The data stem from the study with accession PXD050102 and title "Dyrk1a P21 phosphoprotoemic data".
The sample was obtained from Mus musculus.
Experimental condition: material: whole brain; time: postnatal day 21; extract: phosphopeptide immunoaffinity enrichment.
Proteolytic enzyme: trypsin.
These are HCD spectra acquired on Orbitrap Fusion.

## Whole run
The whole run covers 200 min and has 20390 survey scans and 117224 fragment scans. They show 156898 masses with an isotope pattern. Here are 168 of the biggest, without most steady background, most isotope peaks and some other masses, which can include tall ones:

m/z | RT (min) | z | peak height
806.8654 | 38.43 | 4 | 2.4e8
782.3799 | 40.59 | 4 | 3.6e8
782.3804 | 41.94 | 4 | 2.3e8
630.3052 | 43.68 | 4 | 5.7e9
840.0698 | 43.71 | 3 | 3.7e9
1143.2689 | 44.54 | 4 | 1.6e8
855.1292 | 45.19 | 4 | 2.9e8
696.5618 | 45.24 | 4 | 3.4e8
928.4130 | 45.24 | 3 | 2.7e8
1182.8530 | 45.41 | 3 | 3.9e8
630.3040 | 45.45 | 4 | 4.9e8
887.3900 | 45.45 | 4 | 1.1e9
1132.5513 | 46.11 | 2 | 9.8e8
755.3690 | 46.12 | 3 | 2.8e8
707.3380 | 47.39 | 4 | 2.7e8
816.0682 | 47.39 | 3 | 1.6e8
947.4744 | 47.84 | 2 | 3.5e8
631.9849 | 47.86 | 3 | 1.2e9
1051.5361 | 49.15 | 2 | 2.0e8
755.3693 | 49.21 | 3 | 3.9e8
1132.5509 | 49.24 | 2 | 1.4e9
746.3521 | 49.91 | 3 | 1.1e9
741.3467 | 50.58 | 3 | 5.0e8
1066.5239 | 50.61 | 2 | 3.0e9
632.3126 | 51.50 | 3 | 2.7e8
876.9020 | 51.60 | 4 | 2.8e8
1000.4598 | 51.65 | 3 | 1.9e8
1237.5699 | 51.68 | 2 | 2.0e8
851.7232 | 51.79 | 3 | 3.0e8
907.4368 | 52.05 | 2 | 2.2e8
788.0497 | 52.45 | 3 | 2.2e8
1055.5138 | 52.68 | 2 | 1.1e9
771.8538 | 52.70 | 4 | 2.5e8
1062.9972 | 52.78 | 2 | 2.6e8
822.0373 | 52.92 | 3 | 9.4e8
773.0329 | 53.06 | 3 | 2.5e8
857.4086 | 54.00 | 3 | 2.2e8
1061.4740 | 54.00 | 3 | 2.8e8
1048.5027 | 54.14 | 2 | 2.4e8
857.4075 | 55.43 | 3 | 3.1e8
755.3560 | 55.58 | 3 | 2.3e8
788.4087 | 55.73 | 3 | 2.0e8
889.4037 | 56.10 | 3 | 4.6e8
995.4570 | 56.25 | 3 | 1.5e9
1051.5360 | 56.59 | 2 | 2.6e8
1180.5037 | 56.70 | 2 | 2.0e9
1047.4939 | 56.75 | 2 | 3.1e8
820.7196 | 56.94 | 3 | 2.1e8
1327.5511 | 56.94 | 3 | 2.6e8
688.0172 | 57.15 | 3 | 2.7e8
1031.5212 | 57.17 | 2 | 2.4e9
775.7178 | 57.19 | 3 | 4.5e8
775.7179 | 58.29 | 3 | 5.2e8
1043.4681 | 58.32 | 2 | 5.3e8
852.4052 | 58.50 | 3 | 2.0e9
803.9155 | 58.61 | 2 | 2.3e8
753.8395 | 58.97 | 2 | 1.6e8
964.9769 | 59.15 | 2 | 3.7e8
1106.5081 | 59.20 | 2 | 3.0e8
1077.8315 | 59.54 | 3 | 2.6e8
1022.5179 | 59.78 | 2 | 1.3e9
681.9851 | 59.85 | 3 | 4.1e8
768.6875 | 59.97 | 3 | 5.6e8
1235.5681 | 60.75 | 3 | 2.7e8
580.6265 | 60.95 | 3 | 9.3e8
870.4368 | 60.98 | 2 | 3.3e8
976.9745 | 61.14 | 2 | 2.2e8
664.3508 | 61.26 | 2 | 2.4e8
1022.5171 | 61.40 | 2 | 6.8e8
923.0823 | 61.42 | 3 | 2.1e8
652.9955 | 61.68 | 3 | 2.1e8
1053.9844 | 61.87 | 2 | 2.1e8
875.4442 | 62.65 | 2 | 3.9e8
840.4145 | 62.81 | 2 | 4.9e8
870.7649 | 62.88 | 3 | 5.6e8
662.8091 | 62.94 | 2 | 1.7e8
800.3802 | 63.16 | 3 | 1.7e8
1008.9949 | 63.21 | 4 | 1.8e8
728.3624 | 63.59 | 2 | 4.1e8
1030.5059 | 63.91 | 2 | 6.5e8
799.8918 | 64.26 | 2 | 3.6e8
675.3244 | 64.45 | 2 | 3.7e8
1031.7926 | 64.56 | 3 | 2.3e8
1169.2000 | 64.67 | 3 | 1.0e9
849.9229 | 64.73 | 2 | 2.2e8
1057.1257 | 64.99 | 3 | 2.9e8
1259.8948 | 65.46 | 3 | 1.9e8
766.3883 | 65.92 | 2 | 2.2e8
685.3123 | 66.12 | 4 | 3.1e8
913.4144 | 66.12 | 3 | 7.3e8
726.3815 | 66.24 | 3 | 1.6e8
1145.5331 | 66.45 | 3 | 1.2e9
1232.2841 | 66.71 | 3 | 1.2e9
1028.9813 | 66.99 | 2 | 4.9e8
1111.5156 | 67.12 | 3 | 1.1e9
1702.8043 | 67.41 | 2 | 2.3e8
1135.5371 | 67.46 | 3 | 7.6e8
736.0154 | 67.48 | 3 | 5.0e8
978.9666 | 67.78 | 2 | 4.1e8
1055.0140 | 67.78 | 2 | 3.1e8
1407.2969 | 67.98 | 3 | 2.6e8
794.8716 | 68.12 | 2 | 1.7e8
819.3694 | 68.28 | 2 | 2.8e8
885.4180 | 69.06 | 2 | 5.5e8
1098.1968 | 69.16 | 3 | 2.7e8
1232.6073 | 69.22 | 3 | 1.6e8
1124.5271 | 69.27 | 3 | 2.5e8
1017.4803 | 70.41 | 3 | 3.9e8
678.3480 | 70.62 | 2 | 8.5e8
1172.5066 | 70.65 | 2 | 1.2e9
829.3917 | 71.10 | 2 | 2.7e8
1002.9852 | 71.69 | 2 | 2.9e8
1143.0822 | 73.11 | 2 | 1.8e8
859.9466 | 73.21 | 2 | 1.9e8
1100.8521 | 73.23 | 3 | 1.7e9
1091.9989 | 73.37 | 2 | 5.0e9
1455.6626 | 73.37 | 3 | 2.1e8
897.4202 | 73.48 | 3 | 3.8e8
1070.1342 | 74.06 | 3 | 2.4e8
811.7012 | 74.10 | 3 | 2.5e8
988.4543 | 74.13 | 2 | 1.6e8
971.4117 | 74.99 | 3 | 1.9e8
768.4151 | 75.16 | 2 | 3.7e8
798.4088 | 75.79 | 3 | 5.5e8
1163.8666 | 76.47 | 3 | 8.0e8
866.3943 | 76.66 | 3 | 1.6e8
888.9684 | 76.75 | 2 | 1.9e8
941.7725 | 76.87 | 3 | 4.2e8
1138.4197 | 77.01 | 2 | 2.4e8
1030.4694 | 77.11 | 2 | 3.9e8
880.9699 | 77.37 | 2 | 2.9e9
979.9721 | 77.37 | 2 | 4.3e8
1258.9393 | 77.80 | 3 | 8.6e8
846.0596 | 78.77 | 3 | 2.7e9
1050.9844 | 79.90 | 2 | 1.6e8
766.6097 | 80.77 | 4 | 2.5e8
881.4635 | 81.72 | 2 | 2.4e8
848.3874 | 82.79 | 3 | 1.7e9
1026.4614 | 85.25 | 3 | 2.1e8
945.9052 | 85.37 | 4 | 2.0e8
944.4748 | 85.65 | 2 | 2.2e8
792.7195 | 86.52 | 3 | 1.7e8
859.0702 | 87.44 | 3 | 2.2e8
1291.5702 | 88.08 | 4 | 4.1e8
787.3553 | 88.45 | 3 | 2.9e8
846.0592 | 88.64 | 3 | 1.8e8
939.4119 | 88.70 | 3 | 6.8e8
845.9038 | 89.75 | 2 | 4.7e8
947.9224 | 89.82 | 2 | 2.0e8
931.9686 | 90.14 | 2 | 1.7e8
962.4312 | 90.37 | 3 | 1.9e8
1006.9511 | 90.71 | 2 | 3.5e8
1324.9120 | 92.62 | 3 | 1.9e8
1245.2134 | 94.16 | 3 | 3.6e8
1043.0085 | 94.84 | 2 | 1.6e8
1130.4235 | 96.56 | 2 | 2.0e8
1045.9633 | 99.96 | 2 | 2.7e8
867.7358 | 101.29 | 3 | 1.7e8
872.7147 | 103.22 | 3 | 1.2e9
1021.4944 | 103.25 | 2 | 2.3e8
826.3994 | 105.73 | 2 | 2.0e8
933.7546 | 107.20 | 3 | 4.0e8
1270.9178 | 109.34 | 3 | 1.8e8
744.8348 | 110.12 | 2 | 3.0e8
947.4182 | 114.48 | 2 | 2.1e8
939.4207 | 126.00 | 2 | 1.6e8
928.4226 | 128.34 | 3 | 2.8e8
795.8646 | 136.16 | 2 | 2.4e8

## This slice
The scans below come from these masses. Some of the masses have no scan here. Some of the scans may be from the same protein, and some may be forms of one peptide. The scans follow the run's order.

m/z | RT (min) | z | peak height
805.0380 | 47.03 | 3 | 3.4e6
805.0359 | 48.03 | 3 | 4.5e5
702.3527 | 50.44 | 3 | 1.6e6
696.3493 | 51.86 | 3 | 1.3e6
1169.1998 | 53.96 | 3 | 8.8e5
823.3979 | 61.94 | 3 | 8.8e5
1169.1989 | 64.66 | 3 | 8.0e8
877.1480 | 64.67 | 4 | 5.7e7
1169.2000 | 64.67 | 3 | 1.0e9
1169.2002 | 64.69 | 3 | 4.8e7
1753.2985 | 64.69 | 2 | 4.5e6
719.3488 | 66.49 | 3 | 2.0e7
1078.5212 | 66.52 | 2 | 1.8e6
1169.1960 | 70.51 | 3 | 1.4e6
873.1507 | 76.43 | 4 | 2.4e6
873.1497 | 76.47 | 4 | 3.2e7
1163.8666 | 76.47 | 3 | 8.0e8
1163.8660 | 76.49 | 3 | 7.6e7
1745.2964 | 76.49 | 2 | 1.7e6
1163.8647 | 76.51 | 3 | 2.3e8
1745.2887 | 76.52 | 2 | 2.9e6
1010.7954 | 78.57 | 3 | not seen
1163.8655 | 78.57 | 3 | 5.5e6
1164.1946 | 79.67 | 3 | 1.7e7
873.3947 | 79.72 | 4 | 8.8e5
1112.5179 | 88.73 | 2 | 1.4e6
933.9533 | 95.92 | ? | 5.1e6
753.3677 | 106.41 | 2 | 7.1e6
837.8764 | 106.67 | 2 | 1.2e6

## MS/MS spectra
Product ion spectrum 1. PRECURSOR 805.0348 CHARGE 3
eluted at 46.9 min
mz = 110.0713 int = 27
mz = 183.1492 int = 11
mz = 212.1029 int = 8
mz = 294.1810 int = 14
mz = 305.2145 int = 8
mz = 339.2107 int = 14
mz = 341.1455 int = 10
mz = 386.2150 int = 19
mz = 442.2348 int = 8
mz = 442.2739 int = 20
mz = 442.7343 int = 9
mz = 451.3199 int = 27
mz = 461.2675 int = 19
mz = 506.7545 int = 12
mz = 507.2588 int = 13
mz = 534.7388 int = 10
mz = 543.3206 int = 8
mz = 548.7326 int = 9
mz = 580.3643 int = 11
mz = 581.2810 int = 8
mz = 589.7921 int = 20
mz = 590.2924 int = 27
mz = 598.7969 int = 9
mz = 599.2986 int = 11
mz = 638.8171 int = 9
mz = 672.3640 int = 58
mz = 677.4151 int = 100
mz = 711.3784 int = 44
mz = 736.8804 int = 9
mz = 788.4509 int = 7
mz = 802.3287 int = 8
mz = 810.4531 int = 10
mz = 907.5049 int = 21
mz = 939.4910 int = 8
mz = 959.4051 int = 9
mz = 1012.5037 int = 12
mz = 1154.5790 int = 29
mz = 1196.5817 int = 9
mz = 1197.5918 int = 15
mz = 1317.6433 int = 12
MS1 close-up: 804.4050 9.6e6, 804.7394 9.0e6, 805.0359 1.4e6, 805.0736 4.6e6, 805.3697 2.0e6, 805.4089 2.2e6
Match: [+304.2071]-SS[+79.9663]PSTDHYSQEVPVEPNR
Est. probability: 65%
Competing matches: [+304.2071]-S[+79.9663]SPSTDHYSQEVPVEPNR (15%)
Protein: Protein Shroom2 (Shroom2, A2ALU4), if the peptide is right
Annotated peaks for the first candidate:
y6: 711.3784
y10: 1154.5790
immonium H: 110.0713
y3: 386.2150
b2-H3PO4: 461.2675
y11: 1317.6433
y7: 810.4531
internal EPN: 341.1455
b7 2+: 548.7326
b6: 959.4051
b8-H3PO4 2+: 581.2810
y8: 939.4910
cleaved tag: 305.2145
b11 2+: 802.3287

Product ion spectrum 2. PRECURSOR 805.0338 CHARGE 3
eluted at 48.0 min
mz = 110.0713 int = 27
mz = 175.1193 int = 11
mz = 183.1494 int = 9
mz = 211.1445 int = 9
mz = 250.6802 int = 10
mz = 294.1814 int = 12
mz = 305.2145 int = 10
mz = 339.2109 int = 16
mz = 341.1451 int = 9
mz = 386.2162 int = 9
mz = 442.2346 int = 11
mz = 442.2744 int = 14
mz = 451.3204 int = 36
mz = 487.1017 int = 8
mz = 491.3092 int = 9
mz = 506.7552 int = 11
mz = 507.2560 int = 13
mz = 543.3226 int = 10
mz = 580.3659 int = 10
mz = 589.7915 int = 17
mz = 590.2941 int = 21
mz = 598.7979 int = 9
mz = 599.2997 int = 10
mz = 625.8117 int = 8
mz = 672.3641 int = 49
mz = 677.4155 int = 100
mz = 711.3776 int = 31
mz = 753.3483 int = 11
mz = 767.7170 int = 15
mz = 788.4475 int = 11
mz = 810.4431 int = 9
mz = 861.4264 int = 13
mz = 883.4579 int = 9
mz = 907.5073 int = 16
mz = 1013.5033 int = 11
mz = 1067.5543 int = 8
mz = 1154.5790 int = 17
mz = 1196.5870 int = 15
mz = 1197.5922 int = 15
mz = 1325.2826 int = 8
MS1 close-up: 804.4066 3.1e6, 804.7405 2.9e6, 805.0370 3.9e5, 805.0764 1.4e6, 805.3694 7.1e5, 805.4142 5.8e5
Match: [+304.2071]-SS[+79.9663]PSTDHYSQEVPVEPNR
Est. probability: 60%
Competing matches: [+304.2071]-S[+79.9663]SPSTDHYSQEVPVEPNR (15%); [+304.2071]-SSPS[+79.9663]TDHYSQEVPVEPNR (5%); [+304.2071]-SSPST[+79.9663]DHYSQEVPVEPNR (5%)
Protein: Protein Shroom2 (Shroom2, A2ALU4)
Annotated peaks for the first candidate:
y6: 711.3776
immonium H: 110.0713
y10: 1154.5790
b6-H3PO4: 861.4264
y1: 175.1193
b11-H3PO4 2+: 753.3483
cleaved tag: 305.2145
y7: 810.4431
y3: 386.2162
internal EPN: 341.1451
y9: 1067.5543

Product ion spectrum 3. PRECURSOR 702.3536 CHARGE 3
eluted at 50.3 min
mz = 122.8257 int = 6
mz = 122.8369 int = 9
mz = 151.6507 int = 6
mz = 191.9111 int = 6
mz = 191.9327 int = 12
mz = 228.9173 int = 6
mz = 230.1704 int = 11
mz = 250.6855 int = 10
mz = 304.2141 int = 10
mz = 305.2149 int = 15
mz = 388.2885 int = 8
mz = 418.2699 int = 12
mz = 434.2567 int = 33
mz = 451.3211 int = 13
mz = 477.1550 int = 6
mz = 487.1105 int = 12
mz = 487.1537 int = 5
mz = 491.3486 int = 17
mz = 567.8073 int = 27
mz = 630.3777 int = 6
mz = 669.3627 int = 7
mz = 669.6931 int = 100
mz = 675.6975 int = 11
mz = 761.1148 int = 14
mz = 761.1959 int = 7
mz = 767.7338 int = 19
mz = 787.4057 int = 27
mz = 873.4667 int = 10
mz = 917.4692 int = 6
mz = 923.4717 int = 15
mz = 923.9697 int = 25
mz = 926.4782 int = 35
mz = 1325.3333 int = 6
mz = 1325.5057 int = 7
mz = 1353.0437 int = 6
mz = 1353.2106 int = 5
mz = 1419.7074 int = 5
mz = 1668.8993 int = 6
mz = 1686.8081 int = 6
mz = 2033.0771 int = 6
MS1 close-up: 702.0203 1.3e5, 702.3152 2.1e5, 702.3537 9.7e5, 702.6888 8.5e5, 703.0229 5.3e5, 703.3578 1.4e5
Match: [+304.2071]-EPVQDDS[+79.9663]DLDRK[+304.2071]
Est. probability: 99%
Protein: Cytoplasmic dynein 1 intermediate chain 1 (Dync1i1, O88485)
Annotated peaks:
prec-H3PO4 3+: 669.6931
b1: 434.2567
y11-H3PO4 2+: 787.4057
y7-H3PO4 2+: 567.8073
cleaved tag: 305.2149
y1: 451.3211
y4 2+: 418.2699
y2 2+: 304.2141
b5: 873.4667
b3: 630.3777

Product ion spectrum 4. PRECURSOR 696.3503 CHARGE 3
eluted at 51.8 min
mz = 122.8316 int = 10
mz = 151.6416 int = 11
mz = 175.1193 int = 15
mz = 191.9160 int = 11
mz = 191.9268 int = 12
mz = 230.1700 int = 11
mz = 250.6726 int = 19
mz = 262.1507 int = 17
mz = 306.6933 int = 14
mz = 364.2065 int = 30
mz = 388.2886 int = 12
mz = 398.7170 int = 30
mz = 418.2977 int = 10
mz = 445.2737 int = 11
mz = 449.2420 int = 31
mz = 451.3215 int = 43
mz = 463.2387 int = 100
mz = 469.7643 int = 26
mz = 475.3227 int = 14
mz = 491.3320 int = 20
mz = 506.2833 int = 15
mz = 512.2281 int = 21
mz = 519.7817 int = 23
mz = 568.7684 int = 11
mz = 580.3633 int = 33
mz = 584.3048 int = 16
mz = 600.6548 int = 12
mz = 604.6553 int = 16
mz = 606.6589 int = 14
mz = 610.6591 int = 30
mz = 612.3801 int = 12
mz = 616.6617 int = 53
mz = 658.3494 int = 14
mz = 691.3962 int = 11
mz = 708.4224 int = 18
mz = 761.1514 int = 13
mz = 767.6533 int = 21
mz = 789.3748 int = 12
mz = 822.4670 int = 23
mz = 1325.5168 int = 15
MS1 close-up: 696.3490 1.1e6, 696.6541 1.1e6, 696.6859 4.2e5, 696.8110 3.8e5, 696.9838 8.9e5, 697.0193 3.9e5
Match: [+304.2071]-IGHDS[+79.9663]ELENQEK[+304.2071]
Est. probability: 99%
Protein: Cytoplasmic dynein 1 intermediate chain 1 (Dync1i1, O88485)
Annotated peaks:
b6-H3PO4 2+: 463.2387
y1: 451.3215
y2: 580.3633
b4 2+: 364.2065
b5-H3PO4 2+: 398.7170
b7-H3PO4 2+: 519.7817
y4: 822.4670
b6 2+: 512.2281
y3: 708.4224
b8-H3PO4 2+: 584.3048
b3 2+: 306.6933
b2: 475.3227
b3: 612.3801
y3-NH3: 691.3962
b7 2+: 568.7684
b1: 418.2977

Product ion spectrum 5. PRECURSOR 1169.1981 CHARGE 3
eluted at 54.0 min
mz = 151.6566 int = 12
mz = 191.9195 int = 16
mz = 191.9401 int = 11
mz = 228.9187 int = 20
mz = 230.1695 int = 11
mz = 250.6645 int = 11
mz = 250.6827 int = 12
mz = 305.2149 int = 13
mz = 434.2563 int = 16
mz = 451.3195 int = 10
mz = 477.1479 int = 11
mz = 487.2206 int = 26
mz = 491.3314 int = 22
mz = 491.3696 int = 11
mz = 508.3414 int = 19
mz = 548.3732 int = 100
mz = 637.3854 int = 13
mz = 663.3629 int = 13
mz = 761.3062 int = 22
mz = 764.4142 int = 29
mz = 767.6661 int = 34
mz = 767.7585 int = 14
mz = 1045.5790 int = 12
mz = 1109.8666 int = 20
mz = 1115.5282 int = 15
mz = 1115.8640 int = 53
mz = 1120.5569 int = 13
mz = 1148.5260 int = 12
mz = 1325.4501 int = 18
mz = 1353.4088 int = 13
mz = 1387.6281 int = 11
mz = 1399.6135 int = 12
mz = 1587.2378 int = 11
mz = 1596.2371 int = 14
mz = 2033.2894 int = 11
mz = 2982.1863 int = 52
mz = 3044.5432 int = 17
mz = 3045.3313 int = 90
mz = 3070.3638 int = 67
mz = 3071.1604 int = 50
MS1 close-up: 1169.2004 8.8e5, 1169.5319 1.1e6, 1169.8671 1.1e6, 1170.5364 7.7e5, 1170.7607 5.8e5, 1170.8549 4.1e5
Match: [+304.2071]-ETQTPLAT[+79.9663]HQSEEDEEDEEM[+15.9949]VEPK[+304.2071]
Est. probability: 60%
Competing matches: [+304.2071]-ETQTPLATHQS[+79.9663]EEDEEDEEM[+15.9949]VEPK[+304.2071] (25%)
Protein: Cytoplasmic dynein 1 intermediate chain 1 (Dync1i1, O88485)
Annotated peaks for the first candidate:
y2: 548.3732
b4: 764.4142
b1: 434.2563
b3: 663.3629
cleaved tag: 305.2149
b7: 1045.5790
y1: 451.3195

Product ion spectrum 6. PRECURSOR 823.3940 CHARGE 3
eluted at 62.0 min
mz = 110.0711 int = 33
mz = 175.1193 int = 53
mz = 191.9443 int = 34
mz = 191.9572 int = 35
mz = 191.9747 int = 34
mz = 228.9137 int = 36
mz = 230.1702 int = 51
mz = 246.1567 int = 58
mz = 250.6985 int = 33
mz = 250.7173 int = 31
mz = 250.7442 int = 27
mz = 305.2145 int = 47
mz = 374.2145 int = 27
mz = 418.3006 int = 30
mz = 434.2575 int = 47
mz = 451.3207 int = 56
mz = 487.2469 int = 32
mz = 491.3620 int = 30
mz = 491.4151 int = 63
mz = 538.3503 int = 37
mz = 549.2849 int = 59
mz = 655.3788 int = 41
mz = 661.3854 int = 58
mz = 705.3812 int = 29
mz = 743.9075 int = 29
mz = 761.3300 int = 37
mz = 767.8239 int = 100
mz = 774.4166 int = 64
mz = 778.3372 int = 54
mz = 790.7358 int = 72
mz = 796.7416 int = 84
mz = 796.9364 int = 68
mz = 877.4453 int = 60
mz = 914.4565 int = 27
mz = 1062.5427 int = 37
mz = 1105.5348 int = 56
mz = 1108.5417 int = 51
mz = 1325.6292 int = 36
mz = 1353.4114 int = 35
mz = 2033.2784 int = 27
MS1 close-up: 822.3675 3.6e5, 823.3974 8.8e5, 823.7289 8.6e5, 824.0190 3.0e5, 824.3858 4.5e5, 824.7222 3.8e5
Match: [+304.2071]-EDC[+57.0215]S[+79.9663]PADK[+304.2071]PYIEEAR
Est. probability: 99%
Protein: Carboxymethylenebutenolidase homolog (Cmbl, Q8R1G2)
Annotated peaks:
prec-H3PO4 3+: 790.7358
y11 2+: 796.9364
y7: 877.4453
b2: 549.2849
y2: 246.1567
b4-H3PO4: 778.3372
y1: 175.1193
cleaved tag: 305.2145
b1: 434.2575
y8 2+: 655.3788

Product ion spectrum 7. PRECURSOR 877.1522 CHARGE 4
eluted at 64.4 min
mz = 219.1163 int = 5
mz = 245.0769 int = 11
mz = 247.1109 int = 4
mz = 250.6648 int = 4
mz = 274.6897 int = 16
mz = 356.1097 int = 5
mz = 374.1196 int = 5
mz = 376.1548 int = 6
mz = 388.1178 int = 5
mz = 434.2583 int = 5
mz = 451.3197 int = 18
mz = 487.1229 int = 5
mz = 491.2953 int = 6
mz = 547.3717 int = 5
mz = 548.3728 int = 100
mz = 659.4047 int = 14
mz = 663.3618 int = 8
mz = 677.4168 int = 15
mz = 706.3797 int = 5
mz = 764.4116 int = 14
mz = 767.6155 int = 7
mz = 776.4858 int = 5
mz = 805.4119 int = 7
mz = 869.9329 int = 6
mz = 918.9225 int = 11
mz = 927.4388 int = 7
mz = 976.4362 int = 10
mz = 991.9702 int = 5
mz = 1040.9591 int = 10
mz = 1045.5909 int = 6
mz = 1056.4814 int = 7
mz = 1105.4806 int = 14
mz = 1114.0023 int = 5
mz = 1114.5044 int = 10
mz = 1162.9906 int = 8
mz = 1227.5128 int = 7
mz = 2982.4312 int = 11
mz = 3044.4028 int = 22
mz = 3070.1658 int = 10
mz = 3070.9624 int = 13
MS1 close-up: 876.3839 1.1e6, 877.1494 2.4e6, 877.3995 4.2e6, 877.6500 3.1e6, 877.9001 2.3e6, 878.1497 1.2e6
Match: [+304.2071]-ETQTPLATHQS[+79.9663]EEDEEDEEM[+15.9949]VEPK[+304.2071]
Est. probability: 90%
Competing matches: [+304.2071]-ETQTPLAT[+79.9663]HQSEEDEEDEEM[+15.9949]VEPK[+304.2071] (5%)
Protein: Cytoplasmic dynein 1 intermediate chain 1 (Dync1i1, O88485)
Annotated peaks for the first candidate:
y2: 548.3728
y1: 451.3197
y2 2+: 274.6897
y3: 677.4168
b16 2+: 1105.4806
b4: 764.4116
y3-H2O: 659.4047
internal ED: 245.0769
b13 2+: 918.9225
b15 2+: 1040.9591
b14 2+: 976.4362
b17-H3PO4 2+ isotope: 1114.5044
b3: 663.3618
b17 2+: 1162.9906
b14-H3PO4 2+: 927.4388
b16-H3PO4 2+: 1056.4814
b18 2+: 1227.5128
b12-H3PO4 2+: 805.4119
b13-H3PO4 2+: 869.9329
b7: 1045.5909
internal EM[+15.9949]V: 376.1548
y4: 776.4858
b1: 434.2583
internal EED: 374.1196
internal M[+15.9949]V-CO: 219.1163
b17-H3PO4 2+: 1114.0023
b10 2+: 706.3797
b15-H3PO4 2+: 991.9702
internal EED-H2O: 356.1097
internal M[+15.9949]V: 247.1109

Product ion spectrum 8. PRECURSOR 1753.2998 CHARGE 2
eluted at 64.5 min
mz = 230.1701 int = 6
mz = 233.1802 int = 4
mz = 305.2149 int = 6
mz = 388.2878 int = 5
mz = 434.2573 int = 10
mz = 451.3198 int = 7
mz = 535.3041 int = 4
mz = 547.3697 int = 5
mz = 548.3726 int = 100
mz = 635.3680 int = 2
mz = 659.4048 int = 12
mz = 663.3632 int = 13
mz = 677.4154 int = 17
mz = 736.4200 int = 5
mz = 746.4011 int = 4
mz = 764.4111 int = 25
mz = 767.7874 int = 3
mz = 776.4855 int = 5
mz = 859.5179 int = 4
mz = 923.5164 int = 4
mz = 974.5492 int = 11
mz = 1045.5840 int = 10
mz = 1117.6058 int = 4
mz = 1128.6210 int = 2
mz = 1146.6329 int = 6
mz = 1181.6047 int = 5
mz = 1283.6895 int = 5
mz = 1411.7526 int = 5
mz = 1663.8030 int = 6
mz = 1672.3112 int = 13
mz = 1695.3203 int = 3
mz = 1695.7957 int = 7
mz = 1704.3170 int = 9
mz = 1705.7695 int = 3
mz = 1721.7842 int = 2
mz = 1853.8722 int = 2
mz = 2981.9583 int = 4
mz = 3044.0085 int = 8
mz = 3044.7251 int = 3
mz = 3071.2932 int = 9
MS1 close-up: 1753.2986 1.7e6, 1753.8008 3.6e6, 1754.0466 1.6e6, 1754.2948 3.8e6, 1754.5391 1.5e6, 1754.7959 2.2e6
The same neutral mass as scan 7, in a different charge state and at about the same time. Shared peaks include that scan's b1, b3, b4, b7, y1, y2, y3 and y4.
Match: [+304.2071]-ETQTPLATHQS[+79.9663]EEDEEDEEM[+15.9949]VEPK[+304.2071]
Est. probability: 99%
Protein: Cytoplasmic dynein 1 intermediate chain 1 (Dync1i1, O88485)
Annotated peaks:
y2: 548.3726
b4: 764.4111
y3: 677.4154
b3: 663.3632
y3-H2O: 659.4048
b6: 974.5492
b7: 1045.5840
b1: 434.2573
y1: 451.3198
cleaved tag: 305.2149
b8: 1146.6329
b9: 1283.6895
y4: 776.4855
y7: 1181.6047
a4: 736.4200
b10: 1411.7526
y5-CH4SO: 859.5179
b2: 535.3041
b4-H2O: 746.4011
y5: 923.5164
y7-CH4SO: 1117.6058
b8-H2O: 1128.6210
b14-H3PO4: 1853.8722
a3: 635.3680

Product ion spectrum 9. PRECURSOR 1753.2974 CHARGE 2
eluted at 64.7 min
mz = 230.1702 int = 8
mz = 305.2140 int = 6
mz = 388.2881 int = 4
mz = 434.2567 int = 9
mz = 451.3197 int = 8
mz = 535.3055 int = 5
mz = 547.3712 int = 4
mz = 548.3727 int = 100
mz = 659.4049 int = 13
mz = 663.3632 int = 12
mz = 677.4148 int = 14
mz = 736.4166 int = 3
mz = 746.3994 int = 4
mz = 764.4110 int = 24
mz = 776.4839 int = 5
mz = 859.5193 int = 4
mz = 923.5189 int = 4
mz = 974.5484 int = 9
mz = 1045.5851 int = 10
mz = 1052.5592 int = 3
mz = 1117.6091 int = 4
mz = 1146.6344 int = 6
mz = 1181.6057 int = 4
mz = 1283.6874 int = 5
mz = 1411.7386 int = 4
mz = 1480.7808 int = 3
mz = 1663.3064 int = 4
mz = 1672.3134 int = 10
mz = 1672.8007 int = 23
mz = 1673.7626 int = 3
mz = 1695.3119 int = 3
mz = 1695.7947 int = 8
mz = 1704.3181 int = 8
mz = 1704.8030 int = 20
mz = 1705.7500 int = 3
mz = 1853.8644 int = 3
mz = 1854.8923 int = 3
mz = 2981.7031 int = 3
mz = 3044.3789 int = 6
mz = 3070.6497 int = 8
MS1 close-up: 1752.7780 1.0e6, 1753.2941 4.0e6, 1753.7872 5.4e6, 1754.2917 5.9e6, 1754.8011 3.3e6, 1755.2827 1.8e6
The same neutral mass as scan 7, in a different charge state and at about the same time. Shared peaks include that scan's b1, b3, b4, b7, y1, y2, y3 and y4.
Match: [+304.2071]-ETQTPLATHQS[+79.9663]EEDEEDEEM[+15.9949]VEPK[+304.2071]
Est. probability: 99%
Protein: Cytoplasmic dynein 1 intermediate chain 1 (Dync1i1, O88485)
Annotated peaks:
y2: 548.3727
b4: 764.4110
y3: 677.4148
y3-H2O: 659.4049
b3: 663.3632
b7: 1045.5851
b1: 434.2567
b6: 974.5484
y1: 451.3197
b8: 1146.6344
cleaved tag: 305.2140
b9: 1283.6874
y4: 776.4839
b2: 535.3055
y7: 1181.6057
b4-H2O: 746.3994
b10: 1411.7386
y5: 923.5189
y5-CH4SO: 859.5193
y7-CH4SO: 1117.6091
a4: 736.4166
b11-H3PO4: 1480.7808
y6: 1052.5592

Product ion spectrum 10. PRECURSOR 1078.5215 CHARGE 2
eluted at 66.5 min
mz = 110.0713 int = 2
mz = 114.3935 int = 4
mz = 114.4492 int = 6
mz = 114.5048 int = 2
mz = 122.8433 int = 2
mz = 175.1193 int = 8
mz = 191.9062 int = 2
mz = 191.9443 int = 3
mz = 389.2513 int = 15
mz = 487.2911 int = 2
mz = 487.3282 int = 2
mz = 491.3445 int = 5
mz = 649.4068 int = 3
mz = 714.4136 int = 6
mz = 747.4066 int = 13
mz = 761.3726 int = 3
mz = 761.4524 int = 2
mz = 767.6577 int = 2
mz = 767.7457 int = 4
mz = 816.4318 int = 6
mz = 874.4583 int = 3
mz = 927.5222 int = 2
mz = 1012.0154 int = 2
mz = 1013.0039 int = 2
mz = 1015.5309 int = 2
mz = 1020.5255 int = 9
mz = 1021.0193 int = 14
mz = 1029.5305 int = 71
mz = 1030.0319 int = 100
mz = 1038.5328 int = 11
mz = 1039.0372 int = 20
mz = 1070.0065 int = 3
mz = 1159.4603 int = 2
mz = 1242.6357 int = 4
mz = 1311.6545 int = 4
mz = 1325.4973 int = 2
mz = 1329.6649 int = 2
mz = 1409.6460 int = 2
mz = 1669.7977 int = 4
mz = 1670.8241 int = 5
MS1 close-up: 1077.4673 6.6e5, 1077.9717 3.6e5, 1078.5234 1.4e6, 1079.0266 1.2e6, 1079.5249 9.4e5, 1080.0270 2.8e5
Match: [+304.2071]-GRNDS[+79.9663]GEENVPLDLTR
Est. probability: 90%
Protein: Rapamycin-insensitive companion of mTOR (Rictor, Q6QI06)
Annotated peaks:
prec-H3PO4 2+ isotope: 1030.0319
prec-H3PO4 2+: 1029.5305
y3: 389.2513
b4: 747.4066
y1: 175.1193
b5-H3PO4: 816.4318
y6: 714.4136
y12-H3PO4: 1311.6545
b13-H3PO4: 1669.7977
y11: 1242.6357
prec-NH3 2+: 1070.0065
y12: 1409.6460
y8: 927.5222

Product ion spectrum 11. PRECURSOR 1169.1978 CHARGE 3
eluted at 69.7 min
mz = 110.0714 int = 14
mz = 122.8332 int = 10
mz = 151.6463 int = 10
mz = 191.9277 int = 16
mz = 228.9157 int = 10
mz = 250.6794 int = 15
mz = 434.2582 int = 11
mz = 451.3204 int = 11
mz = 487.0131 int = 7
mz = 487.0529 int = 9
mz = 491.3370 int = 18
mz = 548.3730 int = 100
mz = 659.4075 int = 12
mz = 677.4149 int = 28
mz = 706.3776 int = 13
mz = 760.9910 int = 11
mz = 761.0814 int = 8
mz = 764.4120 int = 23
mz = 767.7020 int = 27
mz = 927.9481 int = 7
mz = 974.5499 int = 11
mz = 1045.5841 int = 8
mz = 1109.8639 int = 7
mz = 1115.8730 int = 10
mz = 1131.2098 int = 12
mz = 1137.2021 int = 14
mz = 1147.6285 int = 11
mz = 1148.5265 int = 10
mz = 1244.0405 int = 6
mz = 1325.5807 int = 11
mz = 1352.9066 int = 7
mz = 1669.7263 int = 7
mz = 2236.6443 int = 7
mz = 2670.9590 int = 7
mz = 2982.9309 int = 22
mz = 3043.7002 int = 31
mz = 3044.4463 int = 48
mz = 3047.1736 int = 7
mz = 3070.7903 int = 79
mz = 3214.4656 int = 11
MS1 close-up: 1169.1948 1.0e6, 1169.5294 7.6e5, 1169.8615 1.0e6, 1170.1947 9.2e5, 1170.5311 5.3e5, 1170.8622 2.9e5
Same neutral mass as scan 7, at another charge, but 5 min later. Shared peaks include that scan's b1, b4, b7, b10 2+, y1, y2 and y3.
Match: [+304.2071]-ETQTPLATHQS[+79.9663]EEDEEDEEM[+15.9949]VEPK[+304.2071]
Est. probability: 80%
Competing matches: [+304.2071]-ETQTPLAT[+79.9663]HQSEEDEEDEEM[+15.9949]VEPK[+304.2071] (5%)
Protein: Cytoplasmic dynein 1 intermediate chain 1 (Dync1i1, O88485)
Annotated peaks for the first candidate:
y2: 548.3730
y3: 677.4149
b4: 764.4120
immonium H: 110.0714
b10 2+: 706.3776
y3-H2O: 659.4075
b1: 434.2582
y1: 451.3204
b6: 974.5499
b7: 1045.5841

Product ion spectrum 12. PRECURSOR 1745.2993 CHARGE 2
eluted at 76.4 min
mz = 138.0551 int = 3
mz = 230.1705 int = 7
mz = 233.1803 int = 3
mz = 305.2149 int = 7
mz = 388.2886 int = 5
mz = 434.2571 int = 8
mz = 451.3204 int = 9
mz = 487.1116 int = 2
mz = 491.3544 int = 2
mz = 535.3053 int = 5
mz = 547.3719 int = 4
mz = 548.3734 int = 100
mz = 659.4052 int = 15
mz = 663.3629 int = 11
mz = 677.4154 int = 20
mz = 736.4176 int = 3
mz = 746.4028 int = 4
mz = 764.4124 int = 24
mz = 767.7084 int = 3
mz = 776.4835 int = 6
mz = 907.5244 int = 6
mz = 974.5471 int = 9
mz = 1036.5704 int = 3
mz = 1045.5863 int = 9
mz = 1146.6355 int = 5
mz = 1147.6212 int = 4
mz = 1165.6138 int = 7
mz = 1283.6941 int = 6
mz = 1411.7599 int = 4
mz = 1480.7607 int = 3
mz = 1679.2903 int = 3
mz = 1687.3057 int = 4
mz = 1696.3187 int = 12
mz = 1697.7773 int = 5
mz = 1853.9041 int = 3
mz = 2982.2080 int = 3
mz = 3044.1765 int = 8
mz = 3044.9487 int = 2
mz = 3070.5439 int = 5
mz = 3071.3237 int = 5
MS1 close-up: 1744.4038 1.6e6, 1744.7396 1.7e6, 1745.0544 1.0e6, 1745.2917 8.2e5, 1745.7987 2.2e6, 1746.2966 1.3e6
Against scan 7, this peptide measures about 16.00 Da lighter. The peaks in common include scan 7's b1, b3, b4, b7, y1, y2, y3 and y4.
Match: [+304.2071]-ETQTPLATHQS[+79.9663]EEDEEDEEMVEPK[+304.2071]
Est. probability: 99%
Protein: Cytoplasmic dynein 1 intermediate chain 1 (Dync1i1, O88485)
Annotated peaks:
y2: 548.3734
b4: 764.4124
y3: 677.4154
y3-H2O: 659.4052
prec-H3PO4 2+: 1696.3187
b3: 663.3629
b6: 974.5471
b7: 1045.5863
y1: 451.3204
b1: 434.2571
cleaved tag: 305.2149
y7: 1165.6138
y4: 776.4835
y5: 907.5244
b9: 1283.6941
b8: 1146.6355
b2: 535.3053
b10: 1411.7599
b4-H2O: 746.4028
a4: 736.4176
y6: 1036.5704
b11-H3PO4: 1480.7607

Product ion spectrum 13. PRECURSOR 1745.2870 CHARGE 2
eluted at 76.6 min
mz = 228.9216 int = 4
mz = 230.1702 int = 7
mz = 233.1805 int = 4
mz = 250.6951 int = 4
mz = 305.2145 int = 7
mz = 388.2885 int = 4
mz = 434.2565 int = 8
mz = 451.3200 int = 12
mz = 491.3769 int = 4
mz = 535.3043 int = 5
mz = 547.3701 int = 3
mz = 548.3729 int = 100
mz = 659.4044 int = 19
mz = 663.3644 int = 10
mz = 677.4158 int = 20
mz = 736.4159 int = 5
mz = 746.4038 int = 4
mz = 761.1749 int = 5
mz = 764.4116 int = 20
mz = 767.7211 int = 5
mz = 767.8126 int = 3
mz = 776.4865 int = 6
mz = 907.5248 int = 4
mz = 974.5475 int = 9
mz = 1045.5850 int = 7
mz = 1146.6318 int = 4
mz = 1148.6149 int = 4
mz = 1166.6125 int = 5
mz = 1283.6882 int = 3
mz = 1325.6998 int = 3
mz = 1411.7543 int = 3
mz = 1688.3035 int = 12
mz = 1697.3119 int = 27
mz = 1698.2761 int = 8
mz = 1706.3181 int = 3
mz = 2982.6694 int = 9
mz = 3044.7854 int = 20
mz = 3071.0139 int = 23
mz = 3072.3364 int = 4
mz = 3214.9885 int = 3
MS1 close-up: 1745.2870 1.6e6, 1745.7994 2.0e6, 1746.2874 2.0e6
The same precursor as scan 12 and at about the same time. Recurring here: scan 12's b8, b9, b10, y1, y2, y3, y4 and y5.
Match: [+304.2071]-ETQTPLATHQS[+79.9663]EEDEEDEEMVEPK[+304.2071]
Est. probability: 99%
Protein: Cytoplasmic dynein 1 intermediate chain 1 (Dync1i1, O88485)
Annotated peaks:
y2: 548.3729
y3: 677.4158
b4: 764.4116
y3-H2O: 659.4044
y1: 451.3200
b3: 663.3644
b6: 974.5475
b1: 434.2565
b7: 1045.5850
cleaved tag: 305.2145
y4: 776.4865
b2: 535.3043
a4: 736.4159
b8: 1146.6318
y5: 907.5248
b4-H2O: 746.4038
b10: 1411.7543
b9: 1283.6882

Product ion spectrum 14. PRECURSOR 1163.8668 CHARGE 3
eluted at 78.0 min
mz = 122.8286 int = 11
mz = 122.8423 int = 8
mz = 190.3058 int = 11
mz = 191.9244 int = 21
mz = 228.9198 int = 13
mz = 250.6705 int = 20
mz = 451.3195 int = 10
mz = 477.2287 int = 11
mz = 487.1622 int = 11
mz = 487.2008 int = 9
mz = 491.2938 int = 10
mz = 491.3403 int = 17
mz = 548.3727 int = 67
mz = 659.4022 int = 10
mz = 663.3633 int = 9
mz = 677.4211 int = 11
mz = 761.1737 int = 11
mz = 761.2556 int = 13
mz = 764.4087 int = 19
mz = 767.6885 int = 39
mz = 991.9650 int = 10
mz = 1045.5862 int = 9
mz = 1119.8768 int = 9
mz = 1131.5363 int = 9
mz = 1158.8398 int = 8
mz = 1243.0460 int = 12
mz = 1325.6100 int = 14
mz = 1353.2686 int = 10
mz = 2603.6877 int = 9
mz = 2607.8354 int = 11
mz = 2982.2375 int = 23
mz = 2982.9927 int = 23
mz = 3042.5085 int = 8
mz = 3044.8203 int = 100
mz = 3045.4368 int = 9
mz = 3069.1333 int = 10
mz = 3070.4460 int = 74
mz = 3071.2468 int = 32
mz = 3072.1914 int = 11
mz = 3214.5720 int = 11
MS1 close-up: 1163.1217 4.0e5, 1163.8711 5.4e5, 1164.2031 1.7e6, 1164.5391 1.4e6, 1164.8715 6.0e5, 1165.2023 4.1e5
The same neutral mass as scan 12, in a different charge state, but 2 min later. A modification may sit on another residue here, which would move the fragments between the two sites. The peaks in common include that scan's b3, b4, b7, y1, y2 and y3.
Match: [+304.2071]-ETQTPLAT[+79.9663]HQSEEDEEDEEMVEPK[+304.2071]
Est. probability: 50%
Competing matches: [+304.2071]-ETQTPLATHQS[+79.9663]EEDEEDEEMVEPK[+304.2071] (35%)
Protein: Cytoplasmic dynein 1 intermediate chain 1 (Dync1i1, O88485)
Annotated peaks for the first candidate:
y2: 548.3727
b4: 764.4087
b19-H3PO4 2+: 1243.0460
y3: 677.4211
y3-H2O: 659.4022
y1: 451.3195
b15-H3PO4 2+: 991.9650
b7: 1045.5862
b3: 663.3633

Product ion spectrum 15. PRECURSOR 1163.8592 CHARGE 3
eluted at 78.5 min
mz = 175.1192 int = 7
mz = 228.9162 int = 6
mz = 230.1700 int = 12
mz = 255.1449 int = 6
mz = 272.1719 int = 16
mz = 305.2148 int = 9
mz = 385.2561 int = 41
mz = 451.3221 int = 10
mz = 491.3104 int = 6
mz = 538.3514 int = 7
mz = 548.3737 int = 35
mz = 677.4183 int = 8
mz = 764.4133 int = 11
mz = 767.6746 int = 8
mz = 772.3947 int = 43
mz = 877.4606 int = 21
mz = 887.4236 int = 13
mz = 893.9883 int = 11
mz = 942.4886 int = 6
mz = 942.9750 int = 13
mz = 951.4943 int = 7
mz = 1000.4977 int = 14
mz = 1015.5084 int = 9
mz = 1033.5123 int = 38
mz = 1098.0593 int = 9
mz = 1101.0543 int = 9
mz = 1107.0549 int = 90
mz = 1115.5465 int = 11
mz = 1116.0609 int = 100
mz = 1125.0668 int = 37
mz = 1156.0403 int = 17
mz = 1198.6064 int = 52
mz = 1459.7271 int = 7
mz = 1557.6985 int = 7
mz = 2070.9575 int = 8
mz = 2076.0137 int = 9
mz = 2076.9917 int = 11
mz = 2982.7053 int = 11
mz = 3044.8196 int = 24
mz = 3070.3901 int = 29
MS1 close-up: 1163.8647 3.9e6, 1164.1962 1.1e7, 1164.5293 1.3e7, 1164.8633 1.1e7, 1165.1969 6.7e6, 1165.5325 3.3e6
Match: [+304.2071]-ETQT[+79.9663]PLATHQSEEDEEDEEMVEPK[+304.2071]
Est. probability: 25%
Competing matches: [+304.2071]-ETQTPLAT[+79.9663]HQSEEDEEDEEMVEPK[+304.2071] (20%); [+304.2071]-ET[+79.9663]QTPLATHQSEEDEEDEEMVEPK[+304.2071] (5%); [+304.2071]-ETQTPLATHQS[+79.9663]EEDEEDEEMVEPK[+304.2071] (5%)
Protein: Cytoplasmic dynein 1 intermediate chain 1 (Dync1i1, O88485), if the peptide is right
Annotated peaks for the first candidate:
y2: 548.3737
y1: 451.3221
cleaved tag: 305.2148
y3: 677.4183

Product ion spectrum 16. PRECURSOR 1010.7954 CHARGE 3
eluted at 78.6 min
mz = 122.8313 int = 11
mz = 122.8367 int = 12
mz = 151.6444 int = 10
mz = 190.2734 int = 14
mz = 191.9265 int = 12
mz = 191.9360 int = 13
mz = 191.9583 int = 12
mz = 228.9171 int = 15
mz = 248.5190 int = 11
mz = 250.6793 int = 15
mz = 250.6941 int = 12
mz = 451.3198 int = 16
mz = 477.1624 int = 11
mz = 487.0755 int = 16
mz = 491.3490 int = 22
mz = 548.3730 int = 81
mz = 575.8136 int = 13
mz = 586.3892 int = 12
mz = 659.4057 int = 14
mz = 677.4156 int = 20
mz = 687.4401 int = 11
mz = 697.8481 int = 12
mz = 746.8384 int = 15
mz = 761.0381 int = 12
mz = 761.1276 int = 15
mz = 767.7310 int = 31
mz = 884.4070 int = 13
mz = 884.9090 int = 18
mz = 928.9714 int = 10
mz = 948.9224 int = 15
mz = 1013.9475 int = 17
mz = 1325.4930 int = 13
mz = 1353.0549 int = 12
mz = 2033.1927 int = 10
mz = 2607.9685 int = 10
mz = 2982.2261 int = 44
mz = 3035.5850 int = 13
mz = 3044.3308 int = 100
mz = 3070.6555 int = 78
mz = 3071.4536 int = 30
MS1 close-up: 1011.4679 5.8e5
Relative to scan 13, the neutral mass is about 459.20 Da lighter. Recurring here: scan 13's y1, y2 and y3. Shifted by that mass: scan 13's b7 to 586.3892 (b3 here), b8 to 687.4401 (b4 here).
Match: [+304.2071]-PLATHQS[+79.9663]EEDEEDEEMVEPK[+304.2071]
Est. probability: 90%
Protein: Cytoplasmic dynein 1 intermediate chain 1 (Dync1i1, O88485)
Annotated peaks:
y2: 548.3730
y3: 677.4156
b13-H3PO4 2+ isotope: 884.9090
y1: 451.3198
b10 2+: 746.8384
b14-H3PO4 2+: 948.9224
y3-H2O: 659.4057
b13-H3PO4 2+: 884.4070
b8-H3PO4 2+: 575.8136
b10-H3PO4 2+: 697.8481
b3: 586.3892
b4: 687.4401

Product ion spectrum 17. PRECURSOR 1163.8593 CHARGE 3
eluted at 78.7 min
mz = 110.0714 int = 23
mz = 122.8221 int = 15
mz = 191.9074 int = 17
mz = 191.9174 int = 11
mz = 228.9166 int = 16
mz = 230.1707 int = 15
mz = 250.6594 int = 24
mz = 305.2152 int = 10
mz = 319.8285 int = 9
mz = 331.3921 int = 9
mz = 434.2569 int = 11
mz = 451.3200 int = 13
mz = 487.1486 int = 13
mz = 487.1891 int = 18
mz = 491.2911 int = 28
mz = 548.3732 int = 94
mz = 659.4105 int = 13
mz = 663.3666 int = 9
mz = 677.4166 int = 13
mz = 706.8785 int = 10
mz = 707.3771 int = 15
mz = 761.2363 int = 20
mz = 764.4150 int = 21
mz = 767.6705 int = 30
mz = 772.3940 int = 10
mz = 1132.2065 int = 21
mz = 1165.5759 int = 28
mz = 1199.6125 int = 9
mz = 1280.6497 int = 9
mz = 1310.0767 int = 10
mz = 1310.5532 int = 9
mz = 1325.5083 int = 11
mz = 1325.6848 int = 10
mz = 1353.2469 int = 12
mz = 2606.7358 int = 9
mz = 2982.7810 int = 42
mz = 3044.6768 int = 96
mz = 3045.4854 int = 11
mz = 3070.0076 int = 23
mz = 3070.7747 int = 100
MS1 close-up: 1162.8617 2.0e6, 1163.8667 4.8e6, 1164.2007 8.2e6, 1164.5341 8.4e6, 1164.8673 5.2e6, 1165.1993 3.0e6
The same neutral mass as scan 13, in a different charge state, but 2 min later. A modification may sit on another residue here, which would move the fragments between the two sites. Recurring here: scan 13's b1, b3, b4, y1, y2 and y3.
Match: [+304.2071]-ETQTPLAT[+79.9663]HQSEEDEEDEEMVEPK[+304.2071]
Est. probability: 55%
Competing matches: [+304.2071]-ETQTPLATHQS[+79.9663]EEDEEDEEMVEPK[+304.2071] (25%); [+304.2071]-ETQT[+79.9663]PLATHQSEEDEEDEEMVEPK[+304.2071] (10%)
Protein: Cytoplasmic dynein 1 intermediate chain 1 (Dync1i1, O88485)
Annotated peaks for the first candidate:
y2: 548.3732
immonium H: 110.0714
b4: 764.4150
y3: 677.4166
y1: 451.3200
y3-H2O: 659.4105
b1: 434.2569
cleaved tag: 305.2152
y8: 1280.6497
b3: 663.3666

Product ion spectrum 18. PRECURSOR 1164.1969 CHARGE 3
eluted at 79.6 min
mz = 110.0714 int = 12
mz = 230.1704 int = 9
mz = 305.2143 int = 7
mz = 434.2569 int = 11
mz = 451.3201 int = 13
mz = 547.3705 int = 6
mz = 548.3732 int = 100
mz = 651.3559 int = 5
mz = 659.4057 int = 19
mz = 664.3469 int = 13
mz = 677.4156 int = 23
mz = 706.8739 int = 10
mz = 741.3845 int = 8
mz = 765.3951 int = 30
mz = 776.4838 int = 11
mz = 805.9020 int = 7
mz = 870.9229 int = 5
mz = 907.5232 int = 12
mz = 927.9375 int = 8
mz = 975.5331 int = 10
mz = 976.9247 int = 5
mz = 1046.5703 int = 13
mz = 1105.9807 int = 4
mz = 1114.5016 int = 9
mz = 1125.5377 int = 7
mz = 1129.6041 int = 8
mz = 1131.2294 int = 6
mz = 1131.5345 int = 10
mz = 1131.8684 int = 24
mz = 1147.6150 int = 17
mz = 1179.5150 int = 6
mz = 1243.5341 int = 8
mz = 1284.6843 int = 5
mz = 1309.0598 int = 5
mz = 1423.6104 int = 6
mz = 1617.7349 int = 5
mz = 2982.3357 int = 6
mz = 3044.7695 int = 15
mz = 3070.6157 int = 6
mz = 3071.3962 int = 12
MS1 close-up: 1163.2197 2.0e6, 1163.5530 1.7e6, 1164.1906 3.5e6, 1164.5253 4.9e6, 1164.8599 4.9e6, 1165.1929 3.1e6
Relative to scan 12, the neutral mass is about 0.98 Da heavier. The peaks in common include that scan's b1, y1, y2, y3, y4 and y5. Shifted by that mass: that scan's b3 to 664.3469.
Match: [+304.2071]-ETQ[+0.9840]T[+79.9663]PLATHQSEEDEEDEEMVEPK[+304.2071]
Est. probability: 90%
Protein: Cytoplasmic dynein 1 intermediate chain 1 (Dync1i1, O88485)
Annotated peaks:
y2: 548.3732
prec-H3PO4 3+ isotope: 1131.8684
y3: 677.4156
y3-H2O: 659.4057
y1: 451.3201
b3: 664.3469
immonium H: 110.0714
y5: 907.5232
y4: 776.4838
b1: 434.2569
prec-H3PO4 3+: 1131.5345
b17-H3PO4 2+: 1114.5016
b14-H3PO4 2+: 927.9375
b11-H3PO4 2+: 741.3845
b19-H3PO4 2+: 1243.5341
b8-H3PO4: 1129.6041
cleaved tag: 305.2143
b12-H3PO4 2+: 805.9020
b14 2+: 976.9247
b20-H3PO4 2+: 1309.0598

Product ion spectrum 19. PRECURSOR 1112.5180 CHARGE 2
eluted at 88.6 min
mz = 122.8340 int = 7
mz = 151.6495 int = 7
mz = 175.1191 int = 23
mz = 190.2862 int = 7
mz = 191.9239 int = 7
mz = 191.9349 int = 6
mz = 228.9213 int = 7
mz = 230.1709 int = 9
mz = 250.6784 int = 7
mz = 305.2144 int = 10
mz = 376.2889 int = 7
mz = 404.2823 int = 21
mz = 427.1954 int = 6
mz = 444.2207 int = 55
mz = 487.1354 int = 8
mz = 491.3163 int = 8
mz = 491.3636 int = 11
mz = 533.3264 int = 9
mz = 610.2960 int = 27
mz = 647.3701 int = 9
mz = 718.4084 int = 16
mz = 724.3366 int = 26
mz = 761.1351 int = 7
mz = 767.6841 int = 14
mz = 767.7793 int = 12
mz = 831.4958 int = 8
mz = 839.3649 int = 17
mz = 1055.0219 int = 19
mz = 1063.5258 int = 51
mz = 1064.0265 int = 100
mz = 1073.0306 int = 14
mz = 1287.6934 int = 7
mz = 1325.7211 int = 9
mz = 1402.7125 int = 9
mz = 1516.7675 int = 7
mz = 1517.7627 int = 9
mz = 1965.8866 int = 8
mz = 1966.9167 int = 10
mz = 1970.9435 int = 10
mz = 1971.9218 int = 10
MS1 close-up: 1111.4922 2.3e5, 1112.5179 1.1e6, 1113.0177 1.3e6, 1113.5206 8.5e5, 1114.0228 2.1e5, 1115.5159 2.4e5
Match: [+304.2071]-VENALNNLDDNPS[+79.9663]PGDR
Est. probability: 99%
Protein: Protein Shroom2 (Shroom2, A2ALU4)
Annotated peaks:
prec-H3PO4 2+ isotope: 1064.0265
y4: 444.2207
prec-H3PO4 2+: 1063.5258
y6-H3PO4: 610.2960
y7-H3PO4: 724.3366
y1: 175.1191
b1: 404.2823
y8-H3PO4: 839.3649
b4: 718.4084
cleaved tag: 305.2144
b10: 1402.7125
b2: 533.3264
b11 isotope: 1517.7627
b3: 647.3701
b5: 831.4958
b9: 1287.6934
a1: 376.2889
b11: 1516.7675
y4-NH3: 427.1954

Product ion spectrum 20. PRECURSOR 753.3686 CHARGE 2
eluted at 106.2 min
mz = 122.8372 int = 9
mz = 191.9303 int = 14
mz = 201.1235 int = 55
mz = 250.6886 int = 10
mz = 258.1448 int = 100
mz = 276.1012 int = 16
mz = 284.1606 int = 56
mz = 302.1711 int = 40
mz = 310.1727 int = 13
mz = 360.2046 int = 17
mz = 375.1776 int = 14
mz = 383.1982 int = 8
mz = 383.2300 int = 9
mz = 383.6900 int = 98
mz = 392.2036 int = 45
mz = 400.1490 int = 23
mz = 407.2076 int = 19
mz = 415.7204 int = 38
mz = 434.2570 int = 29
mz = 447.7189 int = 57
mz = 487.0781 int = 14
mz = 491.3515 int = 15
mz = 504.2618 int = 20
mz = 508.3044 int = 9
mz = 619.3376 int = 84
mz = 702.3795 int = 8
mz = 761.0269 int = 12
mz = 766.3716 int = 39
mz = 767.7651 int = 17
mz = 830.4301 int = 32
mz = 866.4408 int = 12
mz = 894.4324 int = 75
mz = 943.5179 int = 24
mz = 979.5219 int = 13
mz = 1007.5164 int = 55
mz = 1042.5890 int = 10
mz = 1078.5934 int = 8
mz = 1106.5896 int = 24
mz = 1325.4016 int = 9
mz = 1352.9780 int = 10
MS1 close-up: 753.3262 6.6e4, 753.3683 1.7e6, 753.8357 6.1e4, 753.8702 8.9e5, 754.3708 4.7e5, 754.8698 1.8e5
Match: [+304.2071]-EGQM[+15.9949]QLVTS[+79.9663]L
Est. probability: 98%
Protein: Adhesion G protein-coupled receptor L2 (Adgrl2, Q8JZZ7)
Annotated peaks:
b3: 619.3376
b5: 894.4324
b6: 1007.5164
y2-H3PO4: 201.1235
y3-H3PO4: 302.1711
b4: 766.3716
b5-CH4SO: 830.4301
b1: 434.2570
b7: 1106.5896
b6-CH4SO: 943.5179
y3: 400.1490
a6: 979.5219
a5: 866.4408
b7-CH4SO: 1042.5890
b4-CH4SO: 702.3795
a7: 1078.5934

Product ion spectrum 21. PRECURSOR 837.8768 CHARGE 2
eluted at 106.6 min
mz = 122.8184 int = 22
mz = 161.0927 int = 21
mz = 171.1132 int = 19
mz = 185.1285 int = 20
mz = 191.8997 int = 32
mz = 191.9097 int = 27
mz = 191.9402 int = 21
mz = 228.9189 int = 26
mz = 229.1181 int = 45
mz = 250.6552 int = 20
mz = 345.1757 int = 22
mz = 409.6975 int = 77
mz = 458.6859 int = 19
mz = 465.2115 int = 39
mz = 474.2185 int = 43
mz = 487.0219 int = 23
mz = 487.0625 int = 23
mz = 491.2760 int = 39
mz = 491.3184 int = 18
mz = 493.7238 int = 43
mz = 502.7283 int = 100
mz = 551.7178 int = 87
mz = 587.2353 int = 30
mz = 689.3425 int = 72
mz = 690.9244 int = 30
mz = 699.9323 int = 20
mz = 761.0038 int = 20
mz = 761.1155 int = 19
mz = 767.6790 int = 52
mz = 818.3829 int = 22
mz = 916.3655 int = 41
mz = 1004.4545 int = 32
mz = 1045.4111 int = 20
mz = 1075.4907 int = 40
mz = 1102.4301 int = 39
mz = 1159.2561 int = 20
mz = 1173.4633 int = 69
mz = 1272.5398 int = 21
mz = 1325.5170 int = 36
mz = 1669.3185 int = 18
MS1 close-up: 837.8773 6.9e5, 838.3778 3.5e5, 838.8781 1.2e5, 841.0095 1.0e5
Match: [+304.2071]-ADS[+79.9663]EEEGAVELAA
Est. probability: 99%
Protein: Cytoplasmic dynein 1 intermediate chain 1 (Dync1i1, O88485)
Annotated peaks:
b4-H3PO4: 689.3425
b8: 1173.4633
b5: 916.3655
b8-H3PO4: 1075.4907
b7: 1102.4301
b2: 491.2760
b7-H3PO4: 1004.4545
b5-H3PO4: 818.3829
b9: 1272.5398
y2: 161.0927
b6: 1045.4111

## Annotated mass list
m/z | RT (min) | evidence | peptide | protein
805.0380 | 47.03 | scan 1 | [+304.2071]-SS[+79.9663]PSTDHYSQEVPVEPNR (uncertain) | Shroom2, if the peptide is right
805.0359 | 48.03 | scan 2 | [+304.2071]-SS[+79.9663]PSTDHYSQEVPVEPNR (site uncertain) | Shroom2
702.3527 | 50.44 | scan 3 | [+304.2071]-EPVQDDS[+79.9663]DLDRK[+304.2071] | Dync1i1
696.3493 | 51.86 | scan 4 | [+304.2071]-IGHDS[+79.9663]ELENQEK[+304.2071] | Dync1i1
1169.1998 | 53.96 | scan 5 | [+304.2071]-ETQTPLAT[+79.9663]HQSEEDEEDEEM[+15.9949]VEPK[+304.2071] (site uncertain) | Dync1i1
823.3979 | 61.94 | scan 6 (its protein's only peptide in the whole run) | [+304.2071]-EDC[+57.0215]S[+79.9663]PADK[+304.2071]PYIEEAR | Cmbl (rests on one peptide)
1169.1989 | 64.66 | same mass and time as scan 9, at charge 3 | [+304.2071]-ETQTPLATHQS[+79.9663]EEDEEDEEM[+15.9949]VEPK[+304.2071] | Dync1i1
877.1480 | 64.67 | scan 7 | [+304.2071]-ETQTPLATHQS[+79.9663]EEDEEDEEM[+15.9949]VEPK[+304.2071] (site uncertain) | Dync1i1
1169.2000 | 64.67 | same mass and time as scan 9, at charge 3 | [+304.2071]-ETQTPLATHQS[+79.9663]EEDEEDEEM[+15.9949]VEPK[+304.2071] | Dync1i1
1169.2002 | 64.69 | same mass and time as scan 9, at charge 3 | [+304.2071]-ETQTPLATHQS[+79.9663]EEDEEDEEM[+15.9949]VEPK[+304.2071] | Dync1i1
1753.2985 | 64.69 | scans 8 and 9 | [+304.2071]-ETQTPLATHQS[+79.9663]EEDEEDEEM[+15.9949]VEPK[+304.2071] | Dync1i1
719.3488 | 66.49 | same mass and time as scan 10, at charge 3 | [+304.2071]-GRNDS[+79.9663]GEENVPLDLTR | Rictor
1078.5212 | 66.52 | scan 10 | [+304.2071]-GRNDS[+79.9663]GEENVPLDLTR | Rictor
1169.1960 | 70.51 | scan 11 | [+304.2071]-ETQTPLATHQS[+79.9663]EEDEEDEEM[+15.9949]VEPK[+304.2071] (site uncertain) | Dync1i1
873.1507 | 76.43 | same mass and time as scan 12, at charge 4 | [+304.2071]-ETQTPLATHQS[+79.9663]EEDEEDEEMVEPK[+304.2071] | Dync1i1
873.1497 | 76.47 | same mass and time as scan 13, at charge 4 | [+304.2071]-ETQTPLATHQS[+79.9663]EEDEEDEEMVEPK[+304.2071] | Dync1i1
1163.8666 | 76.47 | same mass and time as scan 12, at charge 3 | [+304.2071]-ETQTPLATHQS[+79.9663]EEDEEDEEMVEPK[+304.2071] | Dync1i1
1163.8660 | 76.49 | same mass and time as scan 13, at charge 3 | [+304.2071]-ETQTPLATHQS[+79.9663]EEDEEDEEMVEPK[+304.2071] | Dync1i1
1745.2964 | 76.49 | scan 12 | [+304.2071]-ETQTPLATHQS[+79.9663]EEDEEDEEMVEPK[+304.2071] | Dync1i1
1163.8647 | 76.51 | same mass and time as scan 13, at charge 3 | [+304.2071]-ETQTPLATHQS[+79.9663]EEDEEDEEMVEPK[+304.2071] | Dync1i1
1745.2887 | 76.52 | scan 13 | [+304.2071]-ETQTPLATHQS[+79.9663]EEDEEDEEMVEPK[+304.2071] | Dync1i1
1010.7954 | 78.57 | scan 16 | [+304.2071]-PLATHQS[+79.9663]EEDEEDEEMVEPK[+304.2071] | Dync1i1
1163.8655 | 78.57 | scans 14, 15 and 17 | [+304.2071]-ETQTPLAT[+79.9663]HQSEEDEEDEEMVEPK[+304.2071] (site uncertain) | Dync1i1
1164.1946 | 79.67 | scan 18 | [+304.2071]-ETQ[+0.9840]T[+79.9663]PLATHQSEEDEEDEEMVEPK[+304.2071] | Dync1i1
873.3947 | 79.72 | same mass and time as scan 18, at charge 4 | [+304.2071]-ETQ[+0.9840]T[+79.9663]PLATHQSEEDEEDEEMVEPK[+304.2071] | Dync1i1
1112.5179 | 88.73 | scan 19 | [+304.2071]-VENALNNLDDNPS[+79.9663]PGDR | Shroom2
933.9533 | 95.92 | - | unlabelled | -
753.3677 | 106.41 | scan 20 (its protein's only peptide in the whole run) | [+304.2071]-EGQM[+15.9949]QLVTS[+79.9663]L | Adgrl2 (rests on one peptide)
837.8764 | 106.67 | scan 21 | [+304.2071]-ADS[+79.9663]EEEGAVELAA | Dync1i1

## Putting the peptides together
- Scans 2 and 19: 2 peptides of Protein Shroom2 (Shroom2, A2ALU4). These scans cover residues 959-976 and 1377-1393 of its 1481 residues. Scan 1 may belong here too.
- Scans 3, 4, 5, 7, 8, 9, 11, 12, 13, 14, 16, 17, 18 and 21: 5 peptides of Cytoplasmic dynein 1 intermediate chain 1 (Dync1i1, O88485). These scans cover residues 44-55, 152-187 and 616-628 of its 628 residues. Scan 15 may belong here too.